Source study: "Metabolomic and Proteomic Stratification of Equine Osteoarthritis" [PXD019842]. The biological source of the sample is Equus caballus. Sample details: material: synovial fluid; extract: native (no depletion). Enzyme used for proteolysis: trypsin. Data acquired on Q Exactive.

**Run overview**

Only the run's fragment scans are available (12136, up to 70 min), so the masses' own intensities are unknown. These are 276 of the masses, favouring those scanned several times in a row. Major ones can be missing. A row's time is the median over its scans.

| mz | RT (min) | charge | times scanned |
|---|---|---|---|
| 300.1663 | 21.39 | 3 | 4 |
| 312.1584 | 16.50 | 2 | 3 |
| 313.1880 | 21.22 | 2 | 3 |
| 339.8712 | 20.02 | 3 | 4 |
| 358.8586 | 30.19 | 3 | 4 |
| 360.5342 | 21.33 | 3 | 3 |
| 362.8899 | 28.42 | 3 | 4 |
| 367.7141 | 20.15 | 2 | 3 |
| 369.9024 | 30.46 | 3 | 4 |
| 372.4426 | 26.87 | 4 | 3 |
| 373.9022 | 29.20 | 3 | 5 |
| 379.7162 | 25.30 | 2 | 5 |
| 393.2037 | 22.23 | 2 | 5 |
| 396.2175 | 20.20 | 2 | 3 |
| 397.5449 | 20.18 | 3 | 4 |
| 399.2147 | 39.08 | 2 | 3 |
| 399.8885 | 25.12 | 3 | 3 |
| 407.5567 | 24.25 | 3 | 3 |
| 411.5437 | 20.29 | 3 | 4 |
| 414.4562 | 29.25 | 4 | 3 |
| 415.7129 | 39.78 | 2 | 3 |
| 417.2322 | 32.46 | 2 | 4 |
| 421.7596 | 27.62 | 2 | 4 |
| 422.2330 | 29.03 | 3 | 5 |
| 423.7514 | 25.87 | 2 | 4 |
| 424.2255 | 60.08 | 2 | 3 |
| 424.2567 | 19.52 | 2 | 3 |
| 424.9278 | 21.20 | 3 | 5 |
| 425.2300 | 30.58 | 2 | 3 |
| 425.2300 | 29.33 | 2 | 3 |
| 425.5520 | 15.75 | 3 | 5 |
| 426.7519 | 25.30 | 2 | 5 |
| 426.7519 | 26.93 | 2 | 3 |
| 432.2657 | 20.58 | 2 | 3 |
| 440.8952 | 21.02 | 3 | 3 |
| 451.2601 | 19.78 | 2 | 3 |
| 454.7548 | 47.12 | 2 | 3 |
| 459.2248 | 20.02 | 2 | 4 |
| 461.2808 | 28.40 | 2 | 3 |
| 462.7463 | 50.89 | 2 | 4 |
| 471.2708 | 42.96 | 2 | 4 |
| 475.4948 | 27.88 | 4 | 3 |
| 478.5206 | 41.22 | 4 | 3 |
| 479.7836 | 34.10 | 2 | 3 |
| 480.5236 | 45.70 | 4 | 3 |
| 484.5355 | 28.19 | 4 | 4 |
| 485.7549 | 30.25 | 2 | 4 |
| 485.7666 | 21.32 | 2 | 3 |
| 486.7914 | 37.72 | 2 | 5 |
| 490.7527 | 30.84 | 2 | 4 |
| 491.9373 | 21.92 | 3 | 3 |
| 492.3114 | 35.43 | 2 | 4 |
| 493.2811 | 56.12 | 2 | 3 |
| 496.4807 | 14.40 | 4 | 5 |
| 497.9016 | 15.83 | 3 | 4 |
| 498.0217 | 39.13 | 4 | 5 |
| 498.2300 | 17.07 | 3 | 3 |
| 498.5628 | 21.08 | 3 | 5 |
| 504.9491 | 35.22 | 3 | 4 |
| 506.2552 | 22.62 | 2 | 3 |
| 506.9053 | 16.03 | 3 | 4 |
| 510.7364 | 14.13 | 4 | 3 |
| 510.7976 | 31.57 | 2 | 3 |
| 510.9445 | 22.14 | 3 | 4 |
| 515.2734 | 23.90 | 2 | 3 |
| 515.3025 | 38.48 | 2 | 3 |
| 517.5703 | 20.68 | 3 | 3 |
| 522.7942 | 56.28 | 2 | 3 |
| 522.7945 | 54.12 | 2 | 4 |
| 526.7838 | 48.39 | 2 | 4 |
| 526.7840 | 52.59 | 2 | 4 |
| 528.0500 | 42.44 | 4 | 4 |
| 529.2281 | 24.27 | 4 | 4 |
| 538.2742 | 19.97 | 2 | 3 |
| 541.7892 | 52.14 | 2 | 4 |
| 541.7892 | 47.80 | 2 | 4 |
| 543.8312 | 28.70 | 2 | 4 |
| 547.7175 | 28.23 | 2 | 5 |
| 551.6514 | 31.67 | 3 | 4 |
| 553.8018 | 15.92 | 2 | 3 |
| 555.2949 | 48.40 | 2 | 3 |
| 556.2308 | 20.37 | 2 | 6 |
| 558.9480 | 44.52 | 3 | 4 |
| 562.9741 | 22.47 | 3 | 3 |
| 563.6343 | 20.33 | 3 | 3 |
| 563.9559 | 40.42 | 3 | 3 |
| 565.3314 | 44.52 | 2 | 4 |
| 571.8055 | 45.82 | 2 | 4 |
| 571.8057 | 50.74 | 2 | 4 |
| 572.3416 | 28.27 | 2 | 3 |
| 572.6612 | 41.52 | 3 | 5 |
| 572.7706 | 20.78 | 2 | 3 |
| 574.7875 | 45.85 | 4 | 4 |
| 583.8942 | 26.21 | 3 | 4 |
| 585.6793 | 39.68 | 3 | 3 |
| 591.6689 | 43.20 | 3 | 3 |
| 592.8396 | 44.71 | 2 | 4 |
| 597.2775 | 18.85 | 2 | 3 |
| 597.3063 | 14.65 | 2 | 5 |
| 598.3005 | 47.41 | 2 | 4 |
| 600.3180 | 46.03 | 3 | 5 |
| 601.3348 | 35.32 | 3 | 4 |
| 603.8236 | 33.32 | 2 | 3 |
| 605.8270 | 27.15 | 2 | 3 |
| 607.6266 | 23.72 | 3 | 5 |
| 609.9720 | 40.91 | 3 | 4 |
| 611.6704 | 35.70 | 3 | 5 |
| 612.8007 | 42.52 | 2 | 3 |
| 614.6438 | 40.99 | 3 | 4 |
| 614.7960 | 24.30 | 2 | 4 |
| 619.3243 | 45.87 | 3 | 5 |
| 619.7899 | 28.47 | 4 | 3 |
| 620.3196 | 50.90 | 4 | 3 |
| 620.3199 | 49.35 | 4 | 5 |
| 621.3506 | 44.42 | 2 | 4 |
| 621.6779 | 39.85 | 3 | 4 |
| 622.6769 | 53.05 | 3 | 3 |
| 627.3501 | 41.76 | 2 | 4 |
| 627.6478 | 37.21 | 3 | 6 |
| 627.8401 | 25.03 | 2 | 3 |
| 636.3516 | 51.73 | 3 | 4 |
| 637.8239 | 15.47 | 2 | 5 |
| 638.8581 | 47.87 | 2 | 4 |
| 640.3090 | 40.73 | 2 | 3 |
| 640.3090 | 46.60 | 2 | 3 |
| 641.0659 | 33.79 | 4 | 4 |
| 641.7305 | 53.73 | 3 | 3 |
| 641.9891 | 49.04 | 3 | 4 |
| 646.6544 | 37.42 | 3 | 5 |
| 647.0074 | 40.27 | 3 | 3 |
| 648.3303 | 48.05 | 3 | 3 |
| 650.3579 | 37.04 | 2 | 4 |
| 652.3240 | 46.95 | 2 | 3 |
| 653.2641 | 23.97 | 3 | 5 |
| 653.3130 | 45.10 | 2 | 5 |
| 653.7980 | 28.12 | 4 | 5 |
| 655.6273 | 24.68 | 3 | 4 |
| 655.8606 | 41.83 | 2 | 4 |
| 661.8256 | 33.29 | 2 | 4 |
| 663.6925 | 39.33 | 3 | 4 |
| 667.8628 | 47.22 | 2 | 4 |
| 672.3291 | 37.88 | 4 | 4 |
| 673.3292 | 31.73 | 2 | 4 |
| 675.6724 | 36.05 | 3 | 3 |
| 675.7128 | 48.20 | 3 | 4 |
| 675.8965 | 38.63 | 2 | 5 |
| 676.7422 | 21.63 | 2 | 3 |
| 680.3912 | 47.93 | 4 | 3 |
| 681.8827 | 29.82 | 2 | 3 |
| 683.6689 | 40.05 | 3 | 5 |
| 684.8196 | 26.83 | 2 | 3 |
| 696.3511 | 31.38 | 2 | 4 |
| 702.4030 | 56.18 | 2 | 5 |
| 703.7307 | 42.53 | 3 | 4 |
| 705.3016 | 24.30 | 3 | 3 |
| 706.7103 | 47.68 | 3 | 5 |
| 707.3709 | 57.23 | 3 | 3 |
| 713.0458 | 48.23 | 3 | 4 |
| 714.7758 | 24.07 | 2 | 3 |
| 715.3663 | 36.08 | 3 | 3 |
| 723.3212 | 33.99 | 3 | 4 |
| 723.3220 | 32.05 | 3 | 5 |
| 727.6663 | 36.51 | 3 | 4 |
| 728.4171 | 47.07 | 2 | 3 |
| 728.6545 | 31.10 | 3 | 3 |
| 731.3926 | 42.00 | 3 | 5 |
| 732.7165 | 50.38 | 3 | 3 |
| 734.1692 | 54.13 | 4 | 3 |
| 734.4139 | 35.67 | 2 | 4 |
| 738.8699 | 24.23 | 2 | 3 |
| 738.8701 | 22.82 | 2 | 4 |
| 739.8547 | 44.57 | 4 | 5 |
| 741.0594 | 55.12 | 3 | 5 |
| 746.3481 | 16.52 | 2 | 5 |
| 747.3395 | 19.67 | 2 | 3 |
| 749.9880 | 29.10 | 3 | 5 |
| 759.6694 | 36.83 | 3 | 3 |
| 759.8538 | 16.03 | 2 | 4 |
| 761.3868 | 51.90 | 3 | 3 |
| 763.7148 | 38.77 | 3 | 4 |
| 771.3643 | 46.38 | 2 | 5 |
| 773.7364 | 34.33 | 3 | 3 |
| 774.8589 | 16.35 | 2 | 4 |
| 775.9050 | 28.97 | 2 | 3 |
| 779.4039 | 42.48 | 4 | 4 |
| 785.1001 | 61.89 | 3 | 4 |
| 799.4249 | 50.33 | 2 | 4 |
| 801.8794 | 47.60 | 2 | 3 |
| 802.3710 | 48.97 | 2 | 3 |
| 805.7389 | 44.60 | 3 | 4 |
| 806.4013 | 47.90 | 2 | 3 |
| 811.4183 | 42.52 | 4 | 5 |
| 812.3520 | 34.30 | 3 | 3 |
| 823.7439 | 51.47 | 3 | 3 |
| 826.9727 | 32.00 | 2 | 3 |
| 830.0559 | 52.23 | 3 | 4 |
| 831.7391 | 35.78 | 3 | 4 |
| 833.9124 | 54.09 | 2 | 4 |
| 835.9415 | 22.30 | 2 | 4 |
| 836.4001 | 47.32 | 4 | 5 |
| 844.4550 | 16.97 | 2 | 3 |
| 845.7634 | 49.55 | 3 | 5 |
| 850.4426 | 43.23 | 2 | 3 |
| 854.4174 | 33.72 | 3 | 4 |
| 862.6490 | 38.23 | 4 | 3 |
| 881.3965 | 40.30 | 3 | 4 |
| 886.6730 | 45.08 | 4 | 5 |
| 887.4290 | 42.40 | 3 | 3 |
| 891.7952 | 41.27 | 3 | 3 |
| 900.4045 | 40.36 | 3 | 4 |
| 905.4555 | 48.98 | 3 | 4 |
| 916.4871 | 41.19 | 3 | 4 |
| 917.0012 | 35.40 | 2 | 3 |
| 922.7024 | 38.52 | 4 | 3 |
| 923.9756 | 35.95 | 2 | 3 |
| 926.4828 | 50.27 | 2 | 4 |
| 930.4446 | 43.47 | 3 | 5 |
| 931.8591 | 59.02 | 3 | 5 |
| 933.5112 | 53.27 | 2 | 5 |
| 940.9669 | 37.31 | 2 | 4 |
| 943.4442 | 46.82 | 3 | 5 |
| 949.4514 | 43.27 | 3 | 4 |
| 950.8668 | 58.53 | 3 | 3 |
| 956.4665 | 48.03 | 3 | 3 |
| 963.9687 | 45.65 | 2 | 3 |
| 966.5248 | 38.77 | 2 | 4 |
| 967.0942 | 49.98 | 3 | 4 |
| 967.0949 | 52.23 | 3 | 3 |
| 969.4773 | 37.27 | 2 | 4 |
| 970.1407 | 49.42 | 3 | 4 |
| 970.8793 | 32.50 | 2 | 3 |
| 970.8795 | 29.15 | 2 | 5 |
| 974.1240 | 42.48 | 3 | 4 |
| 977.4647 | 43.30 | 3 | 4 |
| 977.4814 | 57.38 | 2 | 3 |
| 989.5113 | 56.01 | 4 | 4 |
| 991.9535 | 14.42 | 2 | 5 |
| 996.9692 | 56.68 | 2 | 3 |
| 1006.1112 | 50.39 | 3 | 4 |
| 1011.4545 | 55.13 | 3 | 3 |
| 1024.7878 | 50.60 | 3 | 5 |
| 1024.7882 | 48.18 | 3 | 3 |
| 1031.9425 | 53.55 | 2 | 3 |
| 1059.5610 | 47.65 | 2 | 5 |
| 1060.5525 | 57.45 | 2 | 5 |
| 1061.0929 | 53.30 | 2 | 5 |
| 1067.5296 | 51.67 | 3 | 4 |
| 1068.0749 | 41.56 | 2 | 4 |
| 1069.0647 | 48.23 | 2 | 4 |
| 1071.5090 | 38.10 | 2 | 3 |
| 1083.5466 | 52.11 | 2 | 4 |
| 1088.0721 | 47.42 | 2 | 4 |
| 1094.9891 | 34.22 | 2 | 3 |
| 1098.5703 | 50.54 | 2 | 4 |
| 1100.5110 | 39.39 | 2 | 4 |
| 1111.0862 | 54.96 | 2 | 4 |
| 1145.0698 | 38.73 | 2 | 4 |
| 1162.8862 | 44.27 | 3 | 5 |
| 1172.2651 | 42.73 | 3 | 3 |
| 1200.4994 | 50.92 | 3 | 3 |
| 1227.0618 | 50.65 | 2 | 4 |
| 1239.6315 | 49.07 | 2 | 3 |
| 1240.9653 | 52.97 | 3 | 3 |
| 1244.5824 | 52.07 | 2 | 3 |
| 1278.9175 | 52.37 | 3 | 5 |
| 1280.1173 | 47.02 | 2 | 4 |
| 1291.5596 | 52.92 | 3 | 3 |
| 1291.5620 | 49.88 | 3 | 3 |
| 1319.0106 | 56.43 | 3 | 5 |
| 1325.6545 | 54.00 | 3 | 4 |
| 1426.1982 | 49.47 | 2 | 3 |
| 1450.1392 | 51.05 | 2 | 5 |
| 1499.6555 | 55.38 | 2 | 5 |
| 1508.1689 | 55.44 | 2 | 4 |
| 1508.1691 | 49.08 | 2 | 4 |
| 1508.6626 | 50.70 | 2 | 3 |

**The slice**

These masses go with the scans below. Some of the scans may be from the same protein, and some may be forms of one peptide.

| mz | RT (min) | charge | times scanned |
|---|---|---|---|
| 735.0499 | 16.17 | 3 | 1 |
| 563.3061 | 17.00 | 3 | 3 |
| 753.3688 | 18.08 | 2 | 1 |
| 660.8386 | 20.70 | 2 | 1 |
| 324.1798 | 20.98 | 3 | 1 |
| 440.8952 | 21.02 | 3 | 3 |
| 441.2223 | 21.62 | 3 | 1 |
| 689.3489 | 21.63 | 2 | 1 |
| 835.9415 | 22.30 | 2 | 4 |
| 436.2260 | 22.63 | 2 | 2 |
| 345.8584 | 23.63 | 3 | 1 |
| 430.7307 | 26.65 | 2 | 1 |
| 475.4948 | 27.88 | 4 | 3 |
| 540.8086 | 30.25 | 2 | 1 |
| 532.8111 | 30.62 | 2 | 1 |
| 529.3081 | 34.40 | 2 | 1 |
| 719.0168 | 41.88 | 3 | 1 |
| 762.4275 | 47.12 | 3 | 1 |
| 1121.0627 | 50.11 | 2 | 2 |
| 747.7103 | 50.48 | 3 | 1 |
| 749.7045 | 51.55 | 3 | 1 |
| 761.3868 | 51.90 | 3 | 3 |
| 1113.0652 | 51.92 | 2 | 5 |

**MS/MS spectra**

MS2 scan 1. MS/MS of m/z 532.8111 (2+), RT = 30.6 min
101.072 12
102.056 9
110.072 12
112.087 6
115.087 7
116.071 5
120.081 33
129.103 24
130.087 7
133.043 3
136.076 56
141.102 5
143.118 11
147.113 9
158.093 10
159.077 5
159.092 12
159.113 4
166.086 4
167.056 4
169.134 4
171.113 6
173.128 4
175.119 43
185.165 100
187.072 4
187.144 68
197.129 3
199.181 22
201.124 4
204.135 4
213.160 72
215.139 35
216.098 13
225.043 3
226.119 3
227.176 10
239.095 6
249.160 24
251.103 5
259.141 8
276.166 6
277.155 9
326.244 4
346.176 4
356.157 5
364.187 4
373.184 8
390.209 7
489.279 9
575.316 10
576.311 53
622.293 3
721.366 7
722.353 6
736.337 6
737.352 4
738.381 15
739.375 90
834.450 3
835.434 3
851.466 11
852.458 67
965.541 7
Best match: VLIYSVNTR [0.99]
Protein: Immmunoglobulin lambda light chain variable region (IGL, A0A0A1E6G7)
Annotation:
* 112.09 = R-NH3 immonium
* 136.08 = Y immonium
* 158.09 = y1-NH3
* 175.12 = y1
* 185.17 = a2
* 199.18 = internal LI-CO
* 213.16 = b2
* 216.10 = internal NT
* 227.18 = internal LI
* 249.16 = internal IY-CO
* 251.10 = internal YS
* 259.14 = y2-NH3
* 276.17 = y2
* 277.16 = internal IY
* 326.24 = b3
* 346.18 = internal IYS-H2O
* 364.19 = internal IYS
* 373.18 = y3-NH3
* 390.21 = y3
* 489.28 = y4
* 576.31 = y5
* 721.37 = y6-H2O
* 722.35 = y6-NH3
* 739.38 = y6
* 834.45 = y7-H2O
* 835.43 = y7-NH3
* 852.46 = y7
* 965.54 = y8

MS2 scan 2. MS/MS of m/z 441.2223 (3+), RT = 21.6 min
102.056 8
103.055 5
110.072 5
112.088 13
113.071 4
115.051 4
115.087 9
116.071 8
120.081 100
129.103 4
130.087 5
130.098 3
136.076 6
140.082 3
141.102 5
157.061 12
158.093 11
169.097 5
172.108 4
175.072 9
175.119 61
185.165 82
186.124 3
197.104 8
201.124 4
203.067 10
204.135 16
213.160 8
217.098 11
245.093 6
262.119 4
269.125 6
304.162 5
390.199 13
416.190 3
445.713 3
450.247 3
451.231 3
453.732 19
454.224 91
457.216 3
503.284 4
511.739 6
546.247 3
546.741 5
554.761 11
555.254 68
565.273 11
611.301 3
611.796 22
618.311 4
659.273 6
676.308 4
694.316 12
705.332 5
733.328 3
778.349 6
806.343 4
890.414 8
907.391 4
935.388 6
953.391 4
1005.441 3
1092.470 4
Best match: VISDGRENFQ[+0.9840]R [0.95]
Protein: a variant or close relative of Serum amyloid A protein (SAA1, P19857)
Annotation:
* 102.06 = E immonium
* 112.09 = R-NH3 immonium
* 120.08 = F immonium
* 158.09 = y1-NH3
* 175.07 = internal SD-CO
* 175.12 = y1
* 185.17 = a2
* 201.12 = internal IS
* 203.07 = internal SD
* 213.16 = b2
* 262.12 = internal NF
* 304.16 = y2
* 416.19 = internal SDGR
* 445.71 = y7-NH3²⁺
* 451.23 = y3
* 454.22 = y7²⁺
* 457.22 = internal GREN
* 511.74 = y8²⁺
* 546.25 = y9-H2O²⁺
* 546.74 = y9-NH3²⁺
* 555.25 = y9²⁺
* 565.27 = y4
* 611.80 = y10²⁺
* 676.31 = y5-H2O
* 694.32 = y5
* 890.41 = y7-NH3
* 1005.44 = y8-NH3
* 1092.47 = y9-NH3

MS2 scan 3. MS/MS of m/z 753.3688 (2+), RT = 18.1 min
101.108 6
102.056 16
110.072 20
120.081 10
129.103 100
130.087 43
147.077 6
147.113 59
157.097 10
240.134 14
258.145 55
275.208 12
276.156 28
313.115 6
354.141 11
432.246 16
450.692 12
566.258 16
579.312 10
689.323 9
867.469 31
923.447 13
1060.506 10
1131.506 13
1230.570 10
Best match: KTESHEQSFGVEK [0.99]
Protein: Factor VII-activating protease (HABP2, A0A5F5PJC3)
Annotation:
* 101.11 = a1
* 102.06 = E immonium
* 110.07 = H immonium
* 120.08 = F immonium
* 129.10 = y1-H2O
* 130.09 = y1-NH3
* 147.11 = y1
* 157.10 = internal GV
* 258.15 = y2-H2O
* 276.16 = y2
* 354.14 = internal ESH
* 432.25 = y4
* 566.26 = b10²⁺
* 579.31 = y5
* 689.32 = y12²⁺
* 923.45 = y8
* 1060.51 = y9
* 1131.51 = b10
* 1230.57 = b11

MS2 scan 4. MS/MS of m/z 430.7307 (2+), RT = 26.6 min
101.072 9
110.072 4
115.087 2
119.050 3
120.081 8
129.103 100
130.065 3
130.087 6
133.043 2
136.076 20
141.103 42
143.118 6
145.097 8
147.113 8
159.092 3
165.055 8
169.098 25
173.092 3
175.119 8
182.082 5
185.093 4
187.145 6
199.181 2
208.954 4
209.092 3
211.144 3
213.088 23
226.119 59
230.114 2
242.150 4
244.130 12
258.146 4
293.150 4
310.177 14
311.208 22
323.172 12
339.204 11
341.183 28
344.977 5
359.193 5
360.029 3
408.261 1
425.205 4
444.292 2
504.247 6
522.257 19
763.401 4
Best match: PAGLPDKY [0.99]
Protein: a variant or close relative of Serum amyloid A protein (SAA1, P19857)
Annotation:
* 136.08 = Y immonium
* 141.10 = a2
* 169.10 = b2
* 182.08 = y1
* 226.12 = b3
* 242.15 = internal AGL
* 293.15 = y2-NH3
* 310.18 = y2
* 311.21 = a4
* 339.20 = b4
* 341.18 = internal PDK
* 425.21 = y3
* 504.25 = y4-H2O
* 522.26 = y4
* 763.40 = y7

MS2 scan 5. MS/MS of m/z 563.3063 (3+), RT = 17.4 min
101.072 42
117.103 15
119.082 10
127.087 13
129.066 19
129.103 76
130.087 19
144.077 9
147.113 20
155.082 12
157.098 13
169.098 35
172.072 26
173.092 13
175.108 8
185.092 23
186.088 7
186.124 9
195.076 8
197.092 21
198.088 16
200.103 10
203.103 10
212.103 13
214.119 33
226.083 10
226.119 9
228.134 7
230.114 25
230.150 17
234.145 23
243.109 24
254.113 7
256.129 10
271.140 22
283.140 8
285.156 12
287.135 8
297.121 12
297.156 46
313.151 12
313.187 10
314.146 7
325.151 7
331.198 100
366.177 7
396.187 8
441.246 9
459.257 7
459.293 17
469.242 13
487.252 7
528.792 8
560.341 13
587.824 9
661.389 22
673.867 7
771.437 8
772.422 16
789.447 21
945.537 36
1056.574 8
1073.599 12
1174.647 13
Best match: VNGAATTQGVQTTKPSK [0.99]
Protein: Immmunoglobulin lambda light chain variable region (IGL, A0A0A1E981)
Annotation:
* 101.07 = Q immonium
* 129.07 = internal GA
* 129.10 = y1-H2O
* 130.09 = y1-NH3
* 144.08 = internal NG-CO
* 147.11 = y1
* 155.08 = internal AT-H2O
* 157.10 = y3-H2O²⁺
* 172.07 = internal NG
* 173.09 = internal AT
* 175.11 = internal TT-CO
* 185.09 = internal PS
* 186.09 = internal QG
* 186.12 = a2
* 197.09 = b2-NH3
* 200.10 = internal GAA
* 203.10 = internal TT
* 212.10 = internal TQ-H2O
* 214.12 = b2
* 228.13 = internal VQ
* 230.11 = internal TQ
* 230.15 = y4²⁺
* 234.15 = y2
* 243.11 = internal NGA
* 254.11 = b3-NH3
* 271.14 = b3
* 285.16 = internal QGV
* 287.14 = internal TQG
* 313.19 = y3-H2O
* 314.15 = internal NGAA
* 325.15 = b4-NH3
* 331.20 = y3
* 396.19 = b5-NH3
* 459.26 = internal QTTK
* 459.29 = y4
* 528.79 = y10-NH3²⁺
* 560.34 = y5
* 587.82 = y11²⁺
* 661.39 = y6
* 673.87 = y13²⁺
* 771.44 = y7-H2O
* 772.42 = y7-NH3
* 789.45 = y7
* 945.54 = y9
* 1056.57 = y10-NH3
* 1073.60 = y10
* 1174.65 = y11

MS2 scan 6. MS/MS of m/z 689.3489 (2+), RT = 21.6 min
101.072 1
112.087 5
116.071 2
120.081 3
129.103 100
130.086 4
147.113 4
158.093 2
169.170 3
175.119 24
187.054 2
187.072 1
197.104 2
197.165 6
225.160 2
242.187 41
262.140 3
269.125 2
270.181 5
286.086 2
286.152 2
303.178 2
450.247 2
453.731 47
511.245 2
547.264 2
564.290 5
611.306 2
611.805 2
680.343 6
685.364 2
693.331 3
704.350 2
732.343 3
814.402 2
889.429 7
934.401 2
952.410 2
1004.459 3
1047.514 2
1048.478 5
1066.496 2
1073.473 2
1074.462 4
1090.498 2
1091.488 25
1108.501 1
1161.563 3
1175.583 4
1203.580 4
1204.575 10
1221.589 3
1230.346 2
Best match: [+57.0215]-VISDGRENFQR [0.90]
Protein: a variant or close relative of Serum amyloid A protein (SAA1, P19857)
Annotation:
* 101.07 = Q immonium
* 112.09 = R-NH3 immonium
* 120.08 = F immonium
* 129.10 = a1
* 158.09 = y1-NH3
* 175.12 = y1
* 242.19 = a2
* 270.18 = b2
* 286.15 = y2-NH3
* 303.18 = y2
* 450.25 = y3
* 453.73 = y7²⁺
* 511.25 = y8²⁺
* 547.26 = y4-NH3
* 564.29 = y4
* 611.31 = y10²⁺
* 611.81 = y10²⁺ 13C
* 680.34 = precursor-H2O²⁺
* 685.36 = b6
* 693.33 = y5
* 814.40 = b7
* 889.43 = y7-NH3
* 1004.46 = y8-NH3
* 1090.50 = y9-H2O
* 1091.49 = y9-NH3
* 1175.58 = a10
* 1203.58 = b10
* 1204.58 = y10-NH3
* 1221.59 = y10

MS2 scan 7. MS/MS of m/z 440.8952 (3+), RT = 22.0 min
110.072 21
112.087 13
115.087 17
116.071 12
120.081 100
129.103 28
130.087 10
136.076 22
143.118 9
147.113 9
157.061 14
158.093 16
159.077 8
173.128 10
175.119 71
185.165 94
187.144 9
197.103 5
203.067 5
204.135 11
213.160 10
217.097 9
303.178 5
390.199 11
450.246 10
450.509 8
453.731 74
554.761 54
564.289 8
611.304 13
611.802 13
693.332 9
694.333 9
Against scan 6, this peptide measures about 57.02 Da lighter. Shared peaks include scan 6's y1, y2, y3, y4, y5, y7²⁺ and y10²⁺. Shifted by that mass: that scan's b2 to 213.16.
Best match: VISDGRENFQR [0.99]
Protein: a variant or close relative of Serum amyloid A protein (SAA1, P19857)
Annotation:
* 112.09 = R-NH3 immonium
* 120.08 = F immonium
* 158.09 = y1-NH3
* 175.12 = y1
* 185.17 = a2
* 203.07 = internal SD
* 213.16 = b2
* 303.18 = y2
* 450.25 = y3
* 453.73 = y7²⁺
* 554.76 = y9²⁺
* 564.29 = y4
* 611.30 = y10²⁺
* 611.80 = y10²⁺ 13C
* 693.33 = y5

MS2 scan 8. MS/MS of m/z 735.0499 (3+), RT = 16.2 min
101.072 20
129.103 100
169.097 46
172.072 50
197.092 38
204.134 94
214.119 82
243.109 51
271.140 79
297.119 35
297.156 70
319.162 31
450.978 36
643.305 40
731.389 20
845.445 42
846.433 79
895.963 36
Compared with scan 5, the neutral mass is about 515.23 Da heavier. Recurring here: scan 5's b2 and b3. Shifted by that mass, divided by the ion's charge: that scan's y3 to 846.43 (y8 here), y11²⁺ to 845.45 (y16²⁺ here).
Best match: VNGAATTQGVQTTKPSKQSN[+0.9840]GK [0.90]
Protein: Immmunoglobulin lambda light chain variable region (IGL, A0A0A1E981)
Annotation:
* 101.07 = Q immonium
* 129.10 = y1-H2O
* 172.07 = internal NG
* 197.09 = b2-NH3
* 204.13 = y2
* 214.12 = b2
* 243.11 = internal NGA
* 271.14 = b3
* 319.16 = y3
* 643.31 = internal PSKQSN[+0.9840]
* 845.45 = y16²⁺
* 846.43 = y8
* 895.96 = y17²⁺

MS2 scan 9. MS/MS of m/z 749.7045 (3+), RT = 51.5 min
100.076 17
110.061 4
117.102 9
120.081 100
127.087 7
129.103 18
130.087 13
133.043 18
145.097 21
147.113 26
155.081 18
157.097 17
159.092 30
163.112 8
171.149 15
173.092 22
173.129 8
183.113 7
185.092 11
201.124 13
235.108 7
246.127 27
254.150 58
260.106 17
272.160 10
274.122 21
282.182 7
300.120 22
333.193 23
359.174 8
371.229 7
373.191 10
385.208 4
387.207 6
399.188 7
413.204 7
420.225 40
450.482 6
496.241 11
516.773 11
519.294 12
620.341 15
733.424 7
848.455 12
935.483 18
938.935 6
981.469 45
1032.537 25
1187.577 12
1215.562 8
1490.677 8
Best match: ATVVC[+57.0215]LISDFSPSDLTVSWK and a sodium ion in place of a proton (+21.982 Da), position not fixed by the fragments [0.90]
Protein: Immmunoglobulin lambda light chain variable region (IGL, A0A0A1E981)
Annotation:
* 120.08 = F immonium
* 129.10 = y1-H2O
* 130.09 = y1-NH3
* 133.04 = C(cam) immonium
* 145.10 = a2
* 147.11 = y1
* 155.08 = b2-H2O
* 157.10 = internal SP-CO
* 159.09 = W immonium
* 173.09 = b2
* 173.13 = internal TV-CO
* 183.11 = internal TV-H2O
* 185.09 = internal SP
* 201.12 = internal TV
* 235.11 = internal FS
* 246.13 = internal C[+57.0215]L-CO
* 254.15 = b3-H2O
* 260.11 = internal VC[+57.0215]
* 272.16 = b3
* 274.12 = internal C[+57.0215]L
* 300.12 = internal PSD
* 333.19 = y2
* 359.17 = internal VVC[+57.0215]
* 371.23 = b4
* 373.19 = internal VC[+57.0215]L
* 387.21 = internal C[+57.0215]LI
* 413.20 = internal PSDL
* 420.23 = y3
* 516.77 = y9²⁺
* 519.29 = y4
* 620.34 = y5
* 733.42 = y6
* 848.46 = y7
* 935.48 = y8
* 938.94 = y16²⁺
* 981.47 = b9
* 1032.54 = y9
* 1187.58 = a11
* 1215.56 = b11
* 1490.68 = y13

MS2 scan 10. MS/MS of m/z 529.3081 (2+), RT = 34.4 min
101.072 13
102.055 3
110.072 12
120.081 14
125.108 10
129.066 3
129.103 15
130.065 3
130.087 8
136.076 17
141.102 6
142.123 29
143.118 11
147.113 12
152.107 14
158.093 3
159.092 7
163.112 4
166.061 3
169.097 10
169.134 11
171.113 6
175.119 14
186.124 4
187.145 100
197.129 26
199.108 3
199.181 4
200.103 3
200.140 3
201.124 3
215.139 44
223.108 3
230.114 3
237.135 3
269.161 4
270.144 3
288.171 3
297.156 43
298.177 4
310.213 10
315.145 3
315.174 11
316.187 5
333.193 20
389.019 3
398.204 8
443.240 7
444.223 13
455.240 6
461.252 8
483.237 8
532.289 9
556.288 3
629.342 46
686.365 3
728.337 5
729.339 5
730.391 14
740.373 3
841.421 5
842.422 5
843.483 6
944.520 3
Best match: LTLTPAQWK [0.99]
Protein: a variant or close relative of Immmunoglobulin lambda light chain variable region (IGL, A0A0A1E981)
Annotation:
* 101.07 = Q immonium
* 129.10 = y1-H2O
* 130.09 = y1-NH3
* 141.10 = internal PA-CO
* 147.11 = y1
* 159.09 = W immonium
* 169.10 = internal PA
* 171.11 = internal TP-CO
* 187.15 = a2
* 197.13 = b2-H2O
* 199.11 = internal TP
* 200.10 = internal AQ
* 215.14 = b2
* 270.14 = internal TPA
* 297.16 = internal PAQ
* 298.18 = internal TLT-H2O
* 310.21 = b3-H2O
* 315.15 = internal QW
* 315.17 = y5²⁺
* 316.19 = internal TLT
* 333.19 = y2
* 398.20 = internal TPAQ
* 443.24 = y3-H2O
* 444.22 = y3-NH3
* 461.25 = y3
* 483.24 = internal PAQW
* 532.29 = y4
* 629.34 = y5
* 730.39 = y6
* 944.52 = y8

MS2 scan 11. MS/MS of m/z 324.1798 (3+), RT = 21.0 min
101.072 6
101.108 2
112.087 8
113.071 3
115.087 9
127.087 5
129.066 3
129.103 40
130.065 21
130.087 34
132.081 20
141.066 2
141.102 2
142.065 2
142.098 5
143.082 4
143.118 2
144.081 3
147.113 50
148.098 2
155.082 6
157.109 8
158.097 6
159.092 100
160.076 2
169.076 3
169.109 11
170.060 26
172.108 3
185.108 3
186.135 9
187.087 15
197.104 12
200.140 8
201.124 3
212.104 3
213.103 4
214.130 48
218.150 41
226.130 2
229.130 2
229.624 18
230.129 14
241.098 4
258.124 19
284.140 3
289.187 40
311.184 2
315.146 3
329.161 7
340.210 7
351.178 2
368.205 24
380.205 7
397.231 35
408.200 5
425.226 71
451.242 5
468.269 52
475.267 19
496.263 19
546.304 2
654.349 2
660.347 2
Best match: RGPGGAWAAK [0.99]
Protein: Serum amyloid A protein (SAA1, P19857)
Annotation:
* 101.07 = internal GA-CO
* 101.11 = K immonium
* 112.09 = R-NH3 immonium
* 115.09 = internal AA-CO
* 127.09 = internal GP-CO
* 129.07 = internal GA
* 129.10 = y1-H2O
* 130.09 = y1-NH3
* 143.08 = internal AA
* 147.11 = y1
* 155.08 = internal GP
* 159.09 = W immonium
* 186.14 = a2
* 197.10 = b2-NH3
* 200.14 = y2-H2O
* 201.12 = y2-NH3
* 212.10 = internal GPG
* 214.13 = b2
* 218.15 = y2
* 229.62 = y4-NH3²⁺
* 230.13 = internal AW-CO
* 258.12 = internal AW
* 289.19 = y3
* 311.18 = b3
* 315.15 = internal GAW
* 329.16 = internal AWA
* 340.21 = a4
* 351.18 = b4-NH3
* 368.21 = b4
* 397.23 = a5
* 408.20 = b5-NH3
* 425.23 = b5
* 468.27 = a6
* 475.27 = y4
* 496.26 = b6
* 546.30 = y5
* 660.35 = y7

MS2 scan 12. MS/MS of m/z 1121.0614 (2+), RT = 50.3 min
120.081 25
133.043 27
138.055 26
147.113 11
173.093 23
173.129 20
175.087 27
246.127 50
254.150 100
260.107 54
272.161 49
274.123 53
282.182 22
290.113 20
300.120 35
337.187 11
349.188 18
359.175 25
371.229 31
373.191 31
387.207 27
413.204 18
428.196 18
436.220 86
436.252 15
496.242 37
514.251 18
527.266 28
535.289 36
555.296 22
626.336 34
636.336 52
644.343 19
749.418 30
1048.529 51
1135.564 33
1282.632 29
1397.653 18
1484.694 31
Compared with scan 9, the neutral mass is about 5.98 Da lighter. The peaks in common include that scan's b2, b3, b4 and y1. Shifted by that mass: that scan's y13 to 1484.69.
Best match: ATVVC[+57.0215]LISDFSPSDLTVSW[+15.9949]K [0.90]
Protein: Immmunoglobulin lambda light chain variable region (IGL, A0A0A1E981)
Annotation:
* 120.08 = F immonium
* 133.04 = C(cam) immonium
* 147.11 = y1
* 173.09 = b2
* 246.13 = internal C[+57.0215]L-CO
* 254.15 = b3-H2O
* 260.11 = internal VC[+57.0215]
* 272.16 = b3
* 274.12 = internal C[+57.0215]L
* 290.11 = internal SW[+15.9949]
* 300.12 = internal PSD
* 349.19 = y2
* 359.18 = internal VVC[+57.0215]
* 371.23 = b4
* 373.19 = internal VC[+57.0215]L
* 387.21 = internal C[+57.0215]LI
* 413.20 = internal PSDL
* 436.22 = y3
* 514.25 = internal PSDLT
* 535.29 = y4
* 626.34 = b6-H2O
* 636.34 = y5
* 644.34 = b6
* 749.42 = y6
* 1048.53 = y9
* 1135.56 = y10
* 1282.63 = y11
* 1397.65 = y12
* 1484.69 = y13

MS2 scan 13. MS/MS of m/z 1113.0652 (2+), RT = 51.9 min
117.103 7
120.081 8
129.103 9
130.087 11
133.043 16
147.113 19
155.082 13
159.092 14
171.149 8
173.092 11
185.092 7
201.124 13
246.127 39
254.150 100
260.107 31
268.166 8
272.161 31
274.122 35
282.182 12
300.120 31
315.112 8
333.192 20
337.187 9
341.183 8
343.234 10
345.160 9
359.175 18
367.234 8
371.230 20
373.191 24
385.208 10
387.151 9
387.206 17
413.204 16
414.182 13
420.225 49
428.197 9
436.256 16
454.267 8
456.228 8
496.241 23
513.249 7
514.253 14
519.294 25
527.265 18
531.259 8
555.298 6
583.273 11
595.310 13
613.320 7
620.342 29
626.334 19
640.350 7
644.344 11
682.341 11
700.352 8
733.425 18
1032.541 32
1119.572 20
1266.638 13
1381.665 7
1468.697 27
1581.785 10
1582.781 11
Relative to scan 12, this peptide measures about 15.99 Da lighter. Recurring here: that scan's b2, b3, b4, b6 and y1. Shifted by that mass: that scan's y2 to 333.19, y3 to 420.23, y4 to 519.29, y5 to 620.34, y6 to 733.43.
Best match: ATVVC[+57.0215]LISDFSPSDLTVSWK [0.99]
Protein: Immmunoglobulin lambda light chain variable region (IGL, A0A0A1E981)
Annotation:
* 120.08 = F immonium
* 129.10 = y1-H2O
* 130.09 = y1-NH3
* 133.04 = C(cam) immonium
* 147.11 = y1
* 155.08 = b2-H2O
* 159.09 = W immonium
* 173.09 = b2
* 185.09 = internal SP
* 201.12 = internal TV
* 246.13 = internal C[+57.0215]L-CO
* 254.15 = b3-H2O
* 260.11 = internal VC[+57.0215]
* 272.16 = b3
* 274.12 = internal C[+57.0215]L
* 300.12 = internal PSD
* 333.19 = y2
* 343.23 = a4
* 359.18 = internal VVC[+57.0215]
* 371.23 = b4
* 373.19 = internal VC[+57.0215]L
* 387.15 = internal SPSD
* 387.21 = internal C[+57.0215]LI
* 413.20 = internal PSDL
* 420.23 = y3
* 513.25 = b5-H2O
* 514.25 = internal PSDLT
* 519.29 = y4
* 531.26 = b5
* 613.32 = internal PSDLTV
* 620.34 = y5
* 626.33 = b6-H2O
* 644.34 = b6
* 733.43 = y6
* 1032.54 = y9
* 1119.57 = y10
* 1266.64 = y11
* 1381.67 = y12
* 1468.70 = y13
* 1581.79 = y14
* 1582.78 = y14 13C

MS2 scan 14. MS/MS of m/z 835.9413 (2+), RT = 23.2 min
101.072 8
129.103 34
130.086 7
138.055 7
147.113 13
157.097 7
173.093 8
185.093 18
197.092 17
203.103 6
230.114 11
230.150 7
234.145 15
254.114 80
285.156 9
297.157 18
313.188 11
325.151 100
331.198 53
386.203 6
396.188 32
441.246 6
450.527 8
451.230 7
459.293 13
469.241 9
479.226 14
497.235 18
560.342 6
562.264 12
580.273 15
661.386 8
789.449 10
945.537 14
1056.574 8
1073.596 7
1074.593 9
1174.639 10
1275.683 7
Against scan 5, the neutral mass is about 17.03 Da lighter. The peaks in common include that scan's y3, y4, y5, y6, y7, y9, y10 and y11. Shifted by that mass: that scan's b2 to 197.09, b3 to 254.11.
Best match: VN[-17.0265]GAATTQGVQTTKPSK [0.75]; or something else [0.25]
Protein: Immmunoglobulin lambda light chain variable region (IGL, A0A0A1E981), if the peptide is right
Annotation:
* 101.07 = Q immonium
* 129.10 = y1-H2O
* 130.09 = y1-NH3
* 147.11 = y1
* 157.10 = internal GV
* 173.09 = internal AT
* 185.09 = internal PS
* 197.09 = b2
* 203.10 = internal TT
* 230.11 = internal TQ
* 230.15 = internal TK
* 234.15 = y2
* 254.11 = b3
* 285.16 = internal QGV
* 297.16 = a4
* 313.19 = y3-H2O
* 325.15 = b4
* 331.20 = y3
* 386.20 = internal TQGV
* 396.19 = b5
* 459.29 = y4
* 469.24 = a6
* 479.23 = b6-H2O
* 497.24 = b6
* 560.34 = y5
* 580.27 = b7-H2O
* 661.39 = y6
* 789.45 = y7
* 945.54 = y9
* 1056.57 = y10-NH3
* 1073.60 = y10
* 1074.59 = y10 13C
* 1174.64 = y11
* 1275.68 = y12

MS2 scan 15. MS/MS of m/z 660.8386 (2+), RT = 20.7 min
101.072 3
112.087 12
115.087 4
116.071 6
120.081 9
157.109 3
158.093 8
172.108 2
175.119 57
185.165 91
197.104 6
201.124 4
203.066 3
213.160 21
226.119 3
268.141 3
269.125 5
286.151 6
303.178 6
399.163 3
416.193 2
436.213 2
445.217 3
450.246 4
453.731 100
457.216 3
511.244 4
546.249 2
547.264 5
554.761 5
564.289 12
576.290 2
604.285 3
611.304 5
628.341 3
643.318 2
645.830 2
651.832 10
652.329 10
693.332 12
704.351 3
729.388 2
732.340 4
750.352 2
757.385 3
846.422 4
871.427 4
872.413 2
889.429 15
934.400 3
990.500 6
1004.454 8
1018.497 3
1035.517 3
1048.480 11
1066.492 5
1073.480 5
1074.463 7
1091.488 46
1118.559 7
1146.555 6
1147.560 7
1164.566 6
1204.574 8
Same neutral mass as scan 7, at another charge. Shared peaks include scan 7's y1, y2, y3, y4, y5, y7²⁺, y9²⁺ and y10²⁺.
Best match: VISDGRENFQR [0.98]
Protein: a variant or close relative of Serum amyloid A protein (SAA1, P19857)
Annotation:
* 101.07 = Q immonium
* 112.09 = R-NH3 immonium
* 120.08 = F immonium
* 157.11 = y1-H2O
* 158.09 = y1-NH3
* 175.12 = y1
* 185.17 = a2
* 201.12 = internal IS
* 203.07 = internal SD
* 213.16 = b2
* 286.15 = y2-NH3
* 303.18 = y2
* 436.21 = b8²⁺
* 445.22 = y7-NH3²⁺
* 450.25 = y3
* 453.73 = y7²⁺
* 457.22 = internal GREN
* 511.24 = y8²⁺
* 546.25 = y9-NH3²⁺
* 547.26 = y4-NH3
* 554.76 = y9²⁺
* 564.29 = y4
* 611.30 = y10²⁺
* 628.34 = b6
* 651.83 = precursor-H2O²⁺
* 652.33 = precursor-NH3²⁺
* 693.33 = y5
* 729.39 = a7
* 757.39 = b7
* 871.43 = b8
* 889.43 = y7-NH3
* 990.50 = a9
* 1004.45 = y8-NH3
* 1018.50 = b9
* 1091.49 = y9-NH3
* 1118.56 = a10
* 1146.56 = b10
* 1147.56 = b10 13C
* 1204.57 = y10-NH3

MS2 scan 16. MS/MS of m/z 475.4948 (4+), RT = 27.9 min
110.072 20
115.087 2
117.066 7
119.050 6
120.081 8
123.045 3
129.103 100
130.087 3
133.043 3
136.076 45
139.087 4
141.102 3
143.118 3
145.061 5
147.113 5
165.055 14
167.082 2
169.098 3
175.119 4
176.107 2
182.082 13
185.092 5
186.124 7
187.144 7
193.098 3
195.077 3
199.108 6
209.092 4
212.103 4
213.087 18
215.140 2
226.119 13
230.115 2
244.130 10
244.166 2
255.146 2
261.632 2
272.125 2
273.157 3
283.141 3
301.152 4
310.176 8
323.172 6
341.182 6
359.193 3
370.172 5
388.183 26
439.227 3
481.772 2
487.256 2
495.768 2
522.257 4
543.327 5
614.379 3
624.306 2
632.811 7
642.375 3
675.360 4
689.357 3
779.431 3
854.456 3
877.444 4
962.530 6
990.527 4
Relative to scan 4, the neutral mass is about 1038.50 Da heavier. Shared peaks include that scan's y1, y2 and y4.
Best match: SGKDPNHFRPAGLPDKY [0.90]
Protein: a variant or close relative of Serum amyloid A protein (SAA1, P19857)
Annotation:
* 110.07 = H immonium
* 117.07 = a2
* 120.08 = F immonium
* 136.08 = Y immonium
* 145.06 = b2
* 182.08 = y1
* 226.12 = internal PAG
* 255.15 = b3-H2O
* 261.63 = y4²⁺
* 273.16 = b3
* 301.15 = internal GKD
* 310.18 = y2
* 341.18 = internal KDP
* 370.17 = b4-H2O
* 388.18 = b4
* 522.26 = y4
* 624.31 = b12-NH3²⁺
* 632.81 = b12²⁺
* 689.36 = b13²⁺

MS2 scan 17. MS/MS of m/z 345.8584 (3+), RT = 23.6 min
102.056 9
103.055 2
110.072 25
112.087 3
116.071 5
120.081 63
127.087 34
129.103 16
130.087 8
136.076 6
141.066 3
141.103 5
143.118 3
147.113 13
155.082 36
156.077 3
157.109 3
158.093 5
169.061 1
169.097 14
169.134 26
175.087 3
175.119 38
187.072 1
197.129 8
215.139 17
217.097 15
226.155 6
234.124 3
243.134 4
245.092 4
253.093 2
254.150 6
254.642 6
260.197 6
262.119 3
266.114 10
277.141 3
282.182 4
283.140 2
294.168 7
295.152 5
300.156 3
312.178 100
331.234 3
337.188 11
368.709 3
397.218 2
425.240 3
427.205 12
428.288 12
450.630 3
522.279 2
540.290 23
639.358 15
Best match: LEGPVLDHR [0.99]
Protein: Complement component C8 beta chain (C8B, A0A3Q2LBD1)
Annotation:
* 102.06 = E immonium
* 110.07 = H immonium
* 112.09 = R-NH3 immonium
* 127.09 = internal GP-CO
* 155.08 = internal GP
* 157.11 = y1-H2O
* 158.09 = y1-NH3
* 169.06 = internal EG-H2O
* 169.13 = internal PV-CO
* 175.12 = y1
* 187.07 = internal EG
* 197.13 = internal PV
* 215.14 = a2
* 243.13 = b2
* 253.09 = internal DH
* 254.15 = internal GPV
* 294.17 = y2-H2O
* 295.15 = y2-NH3
* 300.16 = b3
* 312.18 = y2
* 368.71 = y6²⁺
* 397.22 = y7²⁺
* 425.24 = internal PVLD
* 427.21 = y3
* 522.28 = y4-H2O
* 540.29 = y4
* 639.36 = y5

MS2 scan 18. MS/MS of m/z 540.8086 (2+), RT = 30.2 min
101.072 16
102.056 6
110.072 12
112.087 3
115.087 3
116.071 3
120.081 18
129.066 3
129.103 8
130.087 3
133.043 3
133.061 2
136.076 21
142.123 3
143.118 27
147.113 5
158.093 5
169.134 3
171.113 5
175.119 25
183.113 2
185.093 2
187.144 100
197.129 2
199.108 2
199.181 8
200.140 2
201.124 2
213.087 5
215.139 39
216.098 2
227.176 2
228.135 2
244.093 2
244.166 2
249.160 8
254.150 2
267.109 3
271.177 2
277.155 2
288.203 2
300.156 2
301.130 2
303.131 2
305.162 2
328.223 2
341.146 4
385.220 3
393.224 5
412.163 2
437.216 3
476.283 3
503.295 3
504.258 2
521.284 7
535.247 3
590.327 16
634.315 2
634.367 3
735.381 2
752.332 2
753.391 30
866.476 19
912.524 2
Best match: TLIYATN[+0.9840]KR [0.70]; or something else [0.30]
Protein: a variant or close relative of Immmunoglobulin lambda light chain variable region (IGL, A0A0A1E981), if the peptide is right
Annotation:
* 112.09 = R-NH3 immonium
* 136.08 = Y immonium
* 158.09 = y1-NH3
* 175.12 = y1
* 187.14 = a2
* 197.13 = b2-H2O
* 199.18 = internal LI-CO
* 215.14 = b2
* 227.18 = internal LI
* 249.16 = internal IY-CO
* 277.16 = internal IY
* 328.22 = b3
* 590.33 = y5
* 735.38 = y6-H2O
* 753.39 = y6
* 866.48 = y7

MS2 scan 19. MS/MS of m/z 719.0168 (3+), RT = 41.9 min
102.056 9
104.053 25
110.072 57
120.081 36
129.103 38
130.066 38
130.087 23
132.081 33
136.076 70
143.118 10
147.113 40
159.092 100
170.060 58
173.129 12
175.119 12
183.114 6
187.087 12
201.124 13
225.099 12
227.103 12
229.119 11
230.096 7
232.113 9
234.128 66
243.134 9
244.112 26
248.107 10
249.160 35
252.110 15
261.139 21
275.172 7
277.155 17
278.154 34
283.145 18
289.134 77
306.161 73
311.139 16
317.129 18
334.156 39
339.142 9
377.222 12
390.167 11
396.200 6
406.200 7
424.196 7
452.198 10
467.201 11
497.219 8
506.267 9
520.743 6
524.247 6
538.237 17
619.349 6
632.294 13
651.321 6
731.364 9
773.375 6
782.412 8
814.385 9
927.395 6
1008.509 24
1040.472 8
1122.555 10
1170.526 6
Best match: WFYIAGASHNPEYLEVMK [0.99]
Protein: Lipocalin/cytosolic fatty-acid binding domain-containing protein (LOC100050100, A0A9L0RPN5)
Annotation:
* 102.06 = E immonium
* 104.05 = M immonium
* 110.07 = H immonium
* 120.08 = F immonium
* 129.10 = y1-H2O
* 130.09 = y1-NH3
* 136.08 = Y immonium
* 147.11 = y1
* 159.09 = W immonium
* 201.12 = internal EV-CO
* 225.10 = internal SH
* 227.10 = internal PE
* 229.12 = internal EV
* 243.13 = internal LE
* 249.16 = internal YI-CO
* 252.11 = internal HN
* 277.16 = internal YI
* 278.15 = y2
* 283.15 = internal FY-CO
* 306.16 = a2
* 311.14 = internal FY
* 334.16 = b2
* 339.14 = internal SHN
* 377.22 = y3
* 390.17 = internal PEY
* 406.20 = internal EYL
* 497.22 = b3
* 506.27 = y4
* 619.35 = y5
* 632.29 = internal PEYLE
* 731.36 = internal PEYLEV
* 773.38 = y14²⁺
* 782.41 = y6
* 1008.51 = y8
* 1122.56 = y9

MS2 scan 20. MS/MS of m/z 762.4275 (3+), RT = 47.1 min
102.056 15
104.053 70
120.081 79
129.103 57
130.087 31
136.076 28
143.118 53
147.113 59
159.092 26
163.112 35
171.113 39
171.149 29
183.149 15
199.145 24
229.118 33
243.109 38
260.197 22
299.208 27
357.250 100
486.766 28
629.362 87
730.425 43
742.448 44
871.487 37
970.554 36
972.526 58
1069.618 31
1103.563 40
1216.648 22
Best match: KAVFNGLNQMIVVELGTNPLK [0.99]
Protein: Decorin (DCN, O46542)
Annotation:
* 102.06 = E immonium
* 104.05 = M immonium
* 120.08 = F immonium
* 129.10 = y1-H2O
* 130.09 = y1-NH3
* 143.12 = internal AV-CO
* 147.11 = y1
* 171.11 = internal AV
* 171.15 = internal VV-CO
* 199.15 = internal VV
* 229.12 = internal VE
* 243.11 = internal NQ
* 260.20 = y2
* 299.21 = b3
* 357.25 = y3
* 486.77 = b9²⁺
* 629.36 = y6
* 730.43 = b7
* 742.45 = y7
* 871.49 = y8
* 970.55 = y9
* 972.53 = b9
* 1069.62 = y10
* 1103.56 = b10
* 1216.65 = b11

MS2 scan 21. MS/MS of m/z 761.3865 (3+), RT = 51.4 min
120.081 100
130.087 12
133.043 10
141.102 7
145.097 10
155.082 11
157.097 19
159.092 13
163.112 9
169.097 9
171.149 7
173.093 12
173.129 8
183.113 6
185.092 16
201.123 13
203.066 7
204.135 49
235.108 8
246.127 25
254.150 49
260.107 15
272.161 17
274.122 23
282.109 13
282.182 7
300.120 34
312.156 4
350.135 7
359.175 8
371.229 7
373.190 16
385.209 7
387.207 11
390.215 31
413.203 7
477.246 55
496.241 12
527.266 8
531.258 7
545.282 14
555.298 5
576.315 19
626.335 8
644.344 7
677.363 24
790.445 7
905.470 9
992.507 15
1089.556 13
Best match: not identified

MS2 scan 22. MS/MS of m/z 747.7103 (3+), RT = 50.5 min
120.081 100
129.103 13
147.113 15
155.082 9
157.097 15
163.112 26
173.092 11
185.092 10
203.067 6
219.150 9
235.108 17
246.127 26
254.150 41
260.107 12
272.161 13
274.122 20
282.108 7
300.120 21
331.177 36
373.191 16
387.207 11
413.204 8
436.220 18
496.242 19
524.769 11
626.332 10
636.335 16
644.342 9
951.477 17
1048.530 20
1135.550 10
Best match: ATVVC[+57.0215]LISDFSPSDLTVSW[+15.9949]K [0.40]; or something else [0.60]
Protein: Immmunoglobulin lambda light chain variable region (IGL, A0A0A1E981), if the peptide is right
Annotation:
* 120.08 = F immonium
* 129.10 = y1-H2O
* 147.11 = y1
* 155.08 = b2-H2O
* 157.10 = internal SP-CO
* 173.09 = b2
* 185.09 = internal SP
* 203.07 = internal SD
* 235.11 = internal FS
* 246.13 = internal C[+57.0215]L-CO
* 254.15 = b3-H2O
* 260.11 = internal VC[+57.0215]
* 272.16 = b3
* 274.12 = internal C[+57.0215]L
* 282.11 = internal PSD-H2O
* 300.12 = internal PSD
* 331.18 = y2-H2O
* 373.19 = internal VC[+57.0215]L
* 387.21 = internal C[+57.0215]LI
* 413.20 = internal PSDL
* 436.22 = y3
* 524.77 = y9²⁺
* 626.33 = b6-H2O
* 636.34 = y5
* 644.34 = b6
* 951.48 = y8
* 1048.53 = y9

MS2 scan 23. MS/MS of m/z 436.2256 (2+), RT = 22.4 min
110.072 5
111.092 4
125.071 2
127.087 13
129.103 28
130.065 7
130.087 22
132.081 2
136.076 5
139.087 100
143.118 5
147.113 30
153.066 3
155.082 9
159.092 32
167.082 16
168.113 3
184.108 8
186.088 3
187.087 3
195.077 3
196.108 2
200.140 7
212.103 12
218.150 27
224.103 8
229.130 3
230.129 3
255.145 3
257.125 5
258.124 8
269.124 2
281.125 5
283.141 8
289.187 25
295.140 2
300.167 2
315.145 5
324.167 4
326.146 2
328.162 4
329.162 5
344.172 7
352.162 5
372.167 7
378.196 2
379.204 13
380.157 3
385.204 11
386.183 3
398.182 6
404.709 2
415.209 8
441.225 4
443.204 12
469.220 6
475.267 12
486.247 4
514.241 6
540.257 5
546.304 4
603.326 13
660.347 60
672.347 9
Relative to scan 11, this peptide measures about 99.08 Da lighter. Recurring here: that scan's y1, y2, y3, y4, y5 and y7. Shifted by that mass: that scan's b3 to 212.10 (b2 here), b4 to 269.12 (b3 here), b5 to 326.15 (b4 here).
Best match: [+57.0215]-GPGGAWAAK [0.80]; or something else [0.20]
Protein: Serum amyloid A protein (SAA1, P19857), if the peptide is right
Annotation:
* 127.09 = internal PG-CO
* 129.10 = y1-H2O
* 130.09 = y1-NH3
* 147.11 = y1
* 155.08 = internal PG
* 159.09 = W immonium
* 184.11 = a2
* 186.09 = internal GGA
* 200.14 = y2-H2O
* 212.10 = b2
* 218.15 = y2
* 230.13 = internal AW-CO
* 258.12 = internal AW
* 269.12 = b3
* 283.14 = internal PGGA
* 289.19 = y3
* 315.15 = internal GAW
* 326.15 = b4
* 329.16 = internal AWA
* 372.17 = internal GGAW
* 379.20 = y8²⁺
* 386.18 = internal GAWA
* 469.22 = internal PGGAW
* 475.27 = y4
* 540.26 = internal PGGAWA
* 546.30 = y5
* 603.33 = y6
* 660.35 = y7

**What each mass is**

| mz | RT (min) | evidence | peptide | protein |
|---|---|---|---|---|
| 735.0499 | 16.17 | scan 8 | VNGAATTQGVQTTKPSKQSN[+0.9840]GK | IGL |
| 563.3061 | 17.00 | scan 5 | VNGAATTQGVQTTKPSK | IGL |
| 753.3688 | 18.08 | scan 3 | KTESHEQSFGVEK | HABP2 |
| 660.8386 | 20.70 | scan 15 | VISDGRENFQR | a variant or close relative of SAA1 |
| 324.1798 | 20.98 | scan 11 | RGPGGAWAAK | SAA1 |
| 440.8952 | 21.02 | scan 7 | VISDGRENFQR | a variant or close relative of SAA1 |
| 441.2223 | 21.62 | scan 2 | VISDGRENFQ[+0.9840]R | a variant or close relative of SAA1 |
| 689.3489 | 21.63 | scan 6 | [+57.0215]-VISDGRENFQR | a variant or close relative of SAA1 |
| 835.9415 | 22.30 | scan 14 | VN[-17.0265]GAATTQGVQTTKPSK (uncertain) | IGL, if the peptide is right |
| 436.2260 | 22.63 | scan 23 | [+57.0215]-GPGGAWAAK (uncertain) | SAA1, if the peptide is right |
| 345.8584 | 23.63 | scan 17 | LEGPVLDHR | C8B |
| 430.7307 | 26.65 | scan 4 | PAGLPDKY | a variant or close relative of SAA1 |
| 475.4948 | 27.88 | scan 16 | SGKDPNHFRPAGLPDKY | a variant or close relative of SAA1 |
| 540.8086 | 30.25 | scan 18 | TLIYATN[+0.9840]KR (uncertain) | a variant or close relative of IGL, if the peptide is right |
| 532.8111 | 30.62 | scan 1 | VLIYSVNTR | IGL |
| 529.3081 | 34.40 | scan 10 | LTLTPAQWK | a variant or close relative of IGL |
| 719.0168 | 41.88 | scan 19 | WFYIAGASHNPEYLEVMK | Lipocalin/cytosolic fatty-acid binding domain-containing protein (A0A9L0RPN5) |
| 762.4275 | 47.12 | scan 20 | KAVFNGLNQMIVVELGTNPLK | DCN |
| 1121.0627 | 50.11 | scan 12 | ATVVC[+57.0215]LISDFSPSDLTVSW[+15.9949]K | IGL |
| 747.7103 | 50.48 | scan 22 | ATVVC[+57.0215]LISDFSPSDLTVSW[+15.9949]K (only a guess) | IGL, if the peptide is right |
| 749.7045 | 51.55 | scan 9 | ATVVC[+57.0215]LISDFSPSDLTVSWK with a sodium ion in place of a proton (+21.982 Da); the site is not settled | IGL |
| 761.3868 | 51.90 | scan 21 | not assigned | - |
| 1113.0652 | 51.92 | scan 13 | ATVVC[+57.0215]LISDFSPSDLTVSWK | IGL |

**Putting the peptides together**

- Scans 2, 4, 6, 7, 11, 15 and 16: 4 peptides of Serum amyloid A protein (SAA1, P19857) or of its close relatives. Scan 23 may belong here too.
- Scans 5, 8, 9, 10, 12 and 13: 4 peptides of Immmunoglobulin lambda light chain variable region (IGL, A0A0A1E981) or of its close relatives. Scans 14, 18 and 22 may belong here too.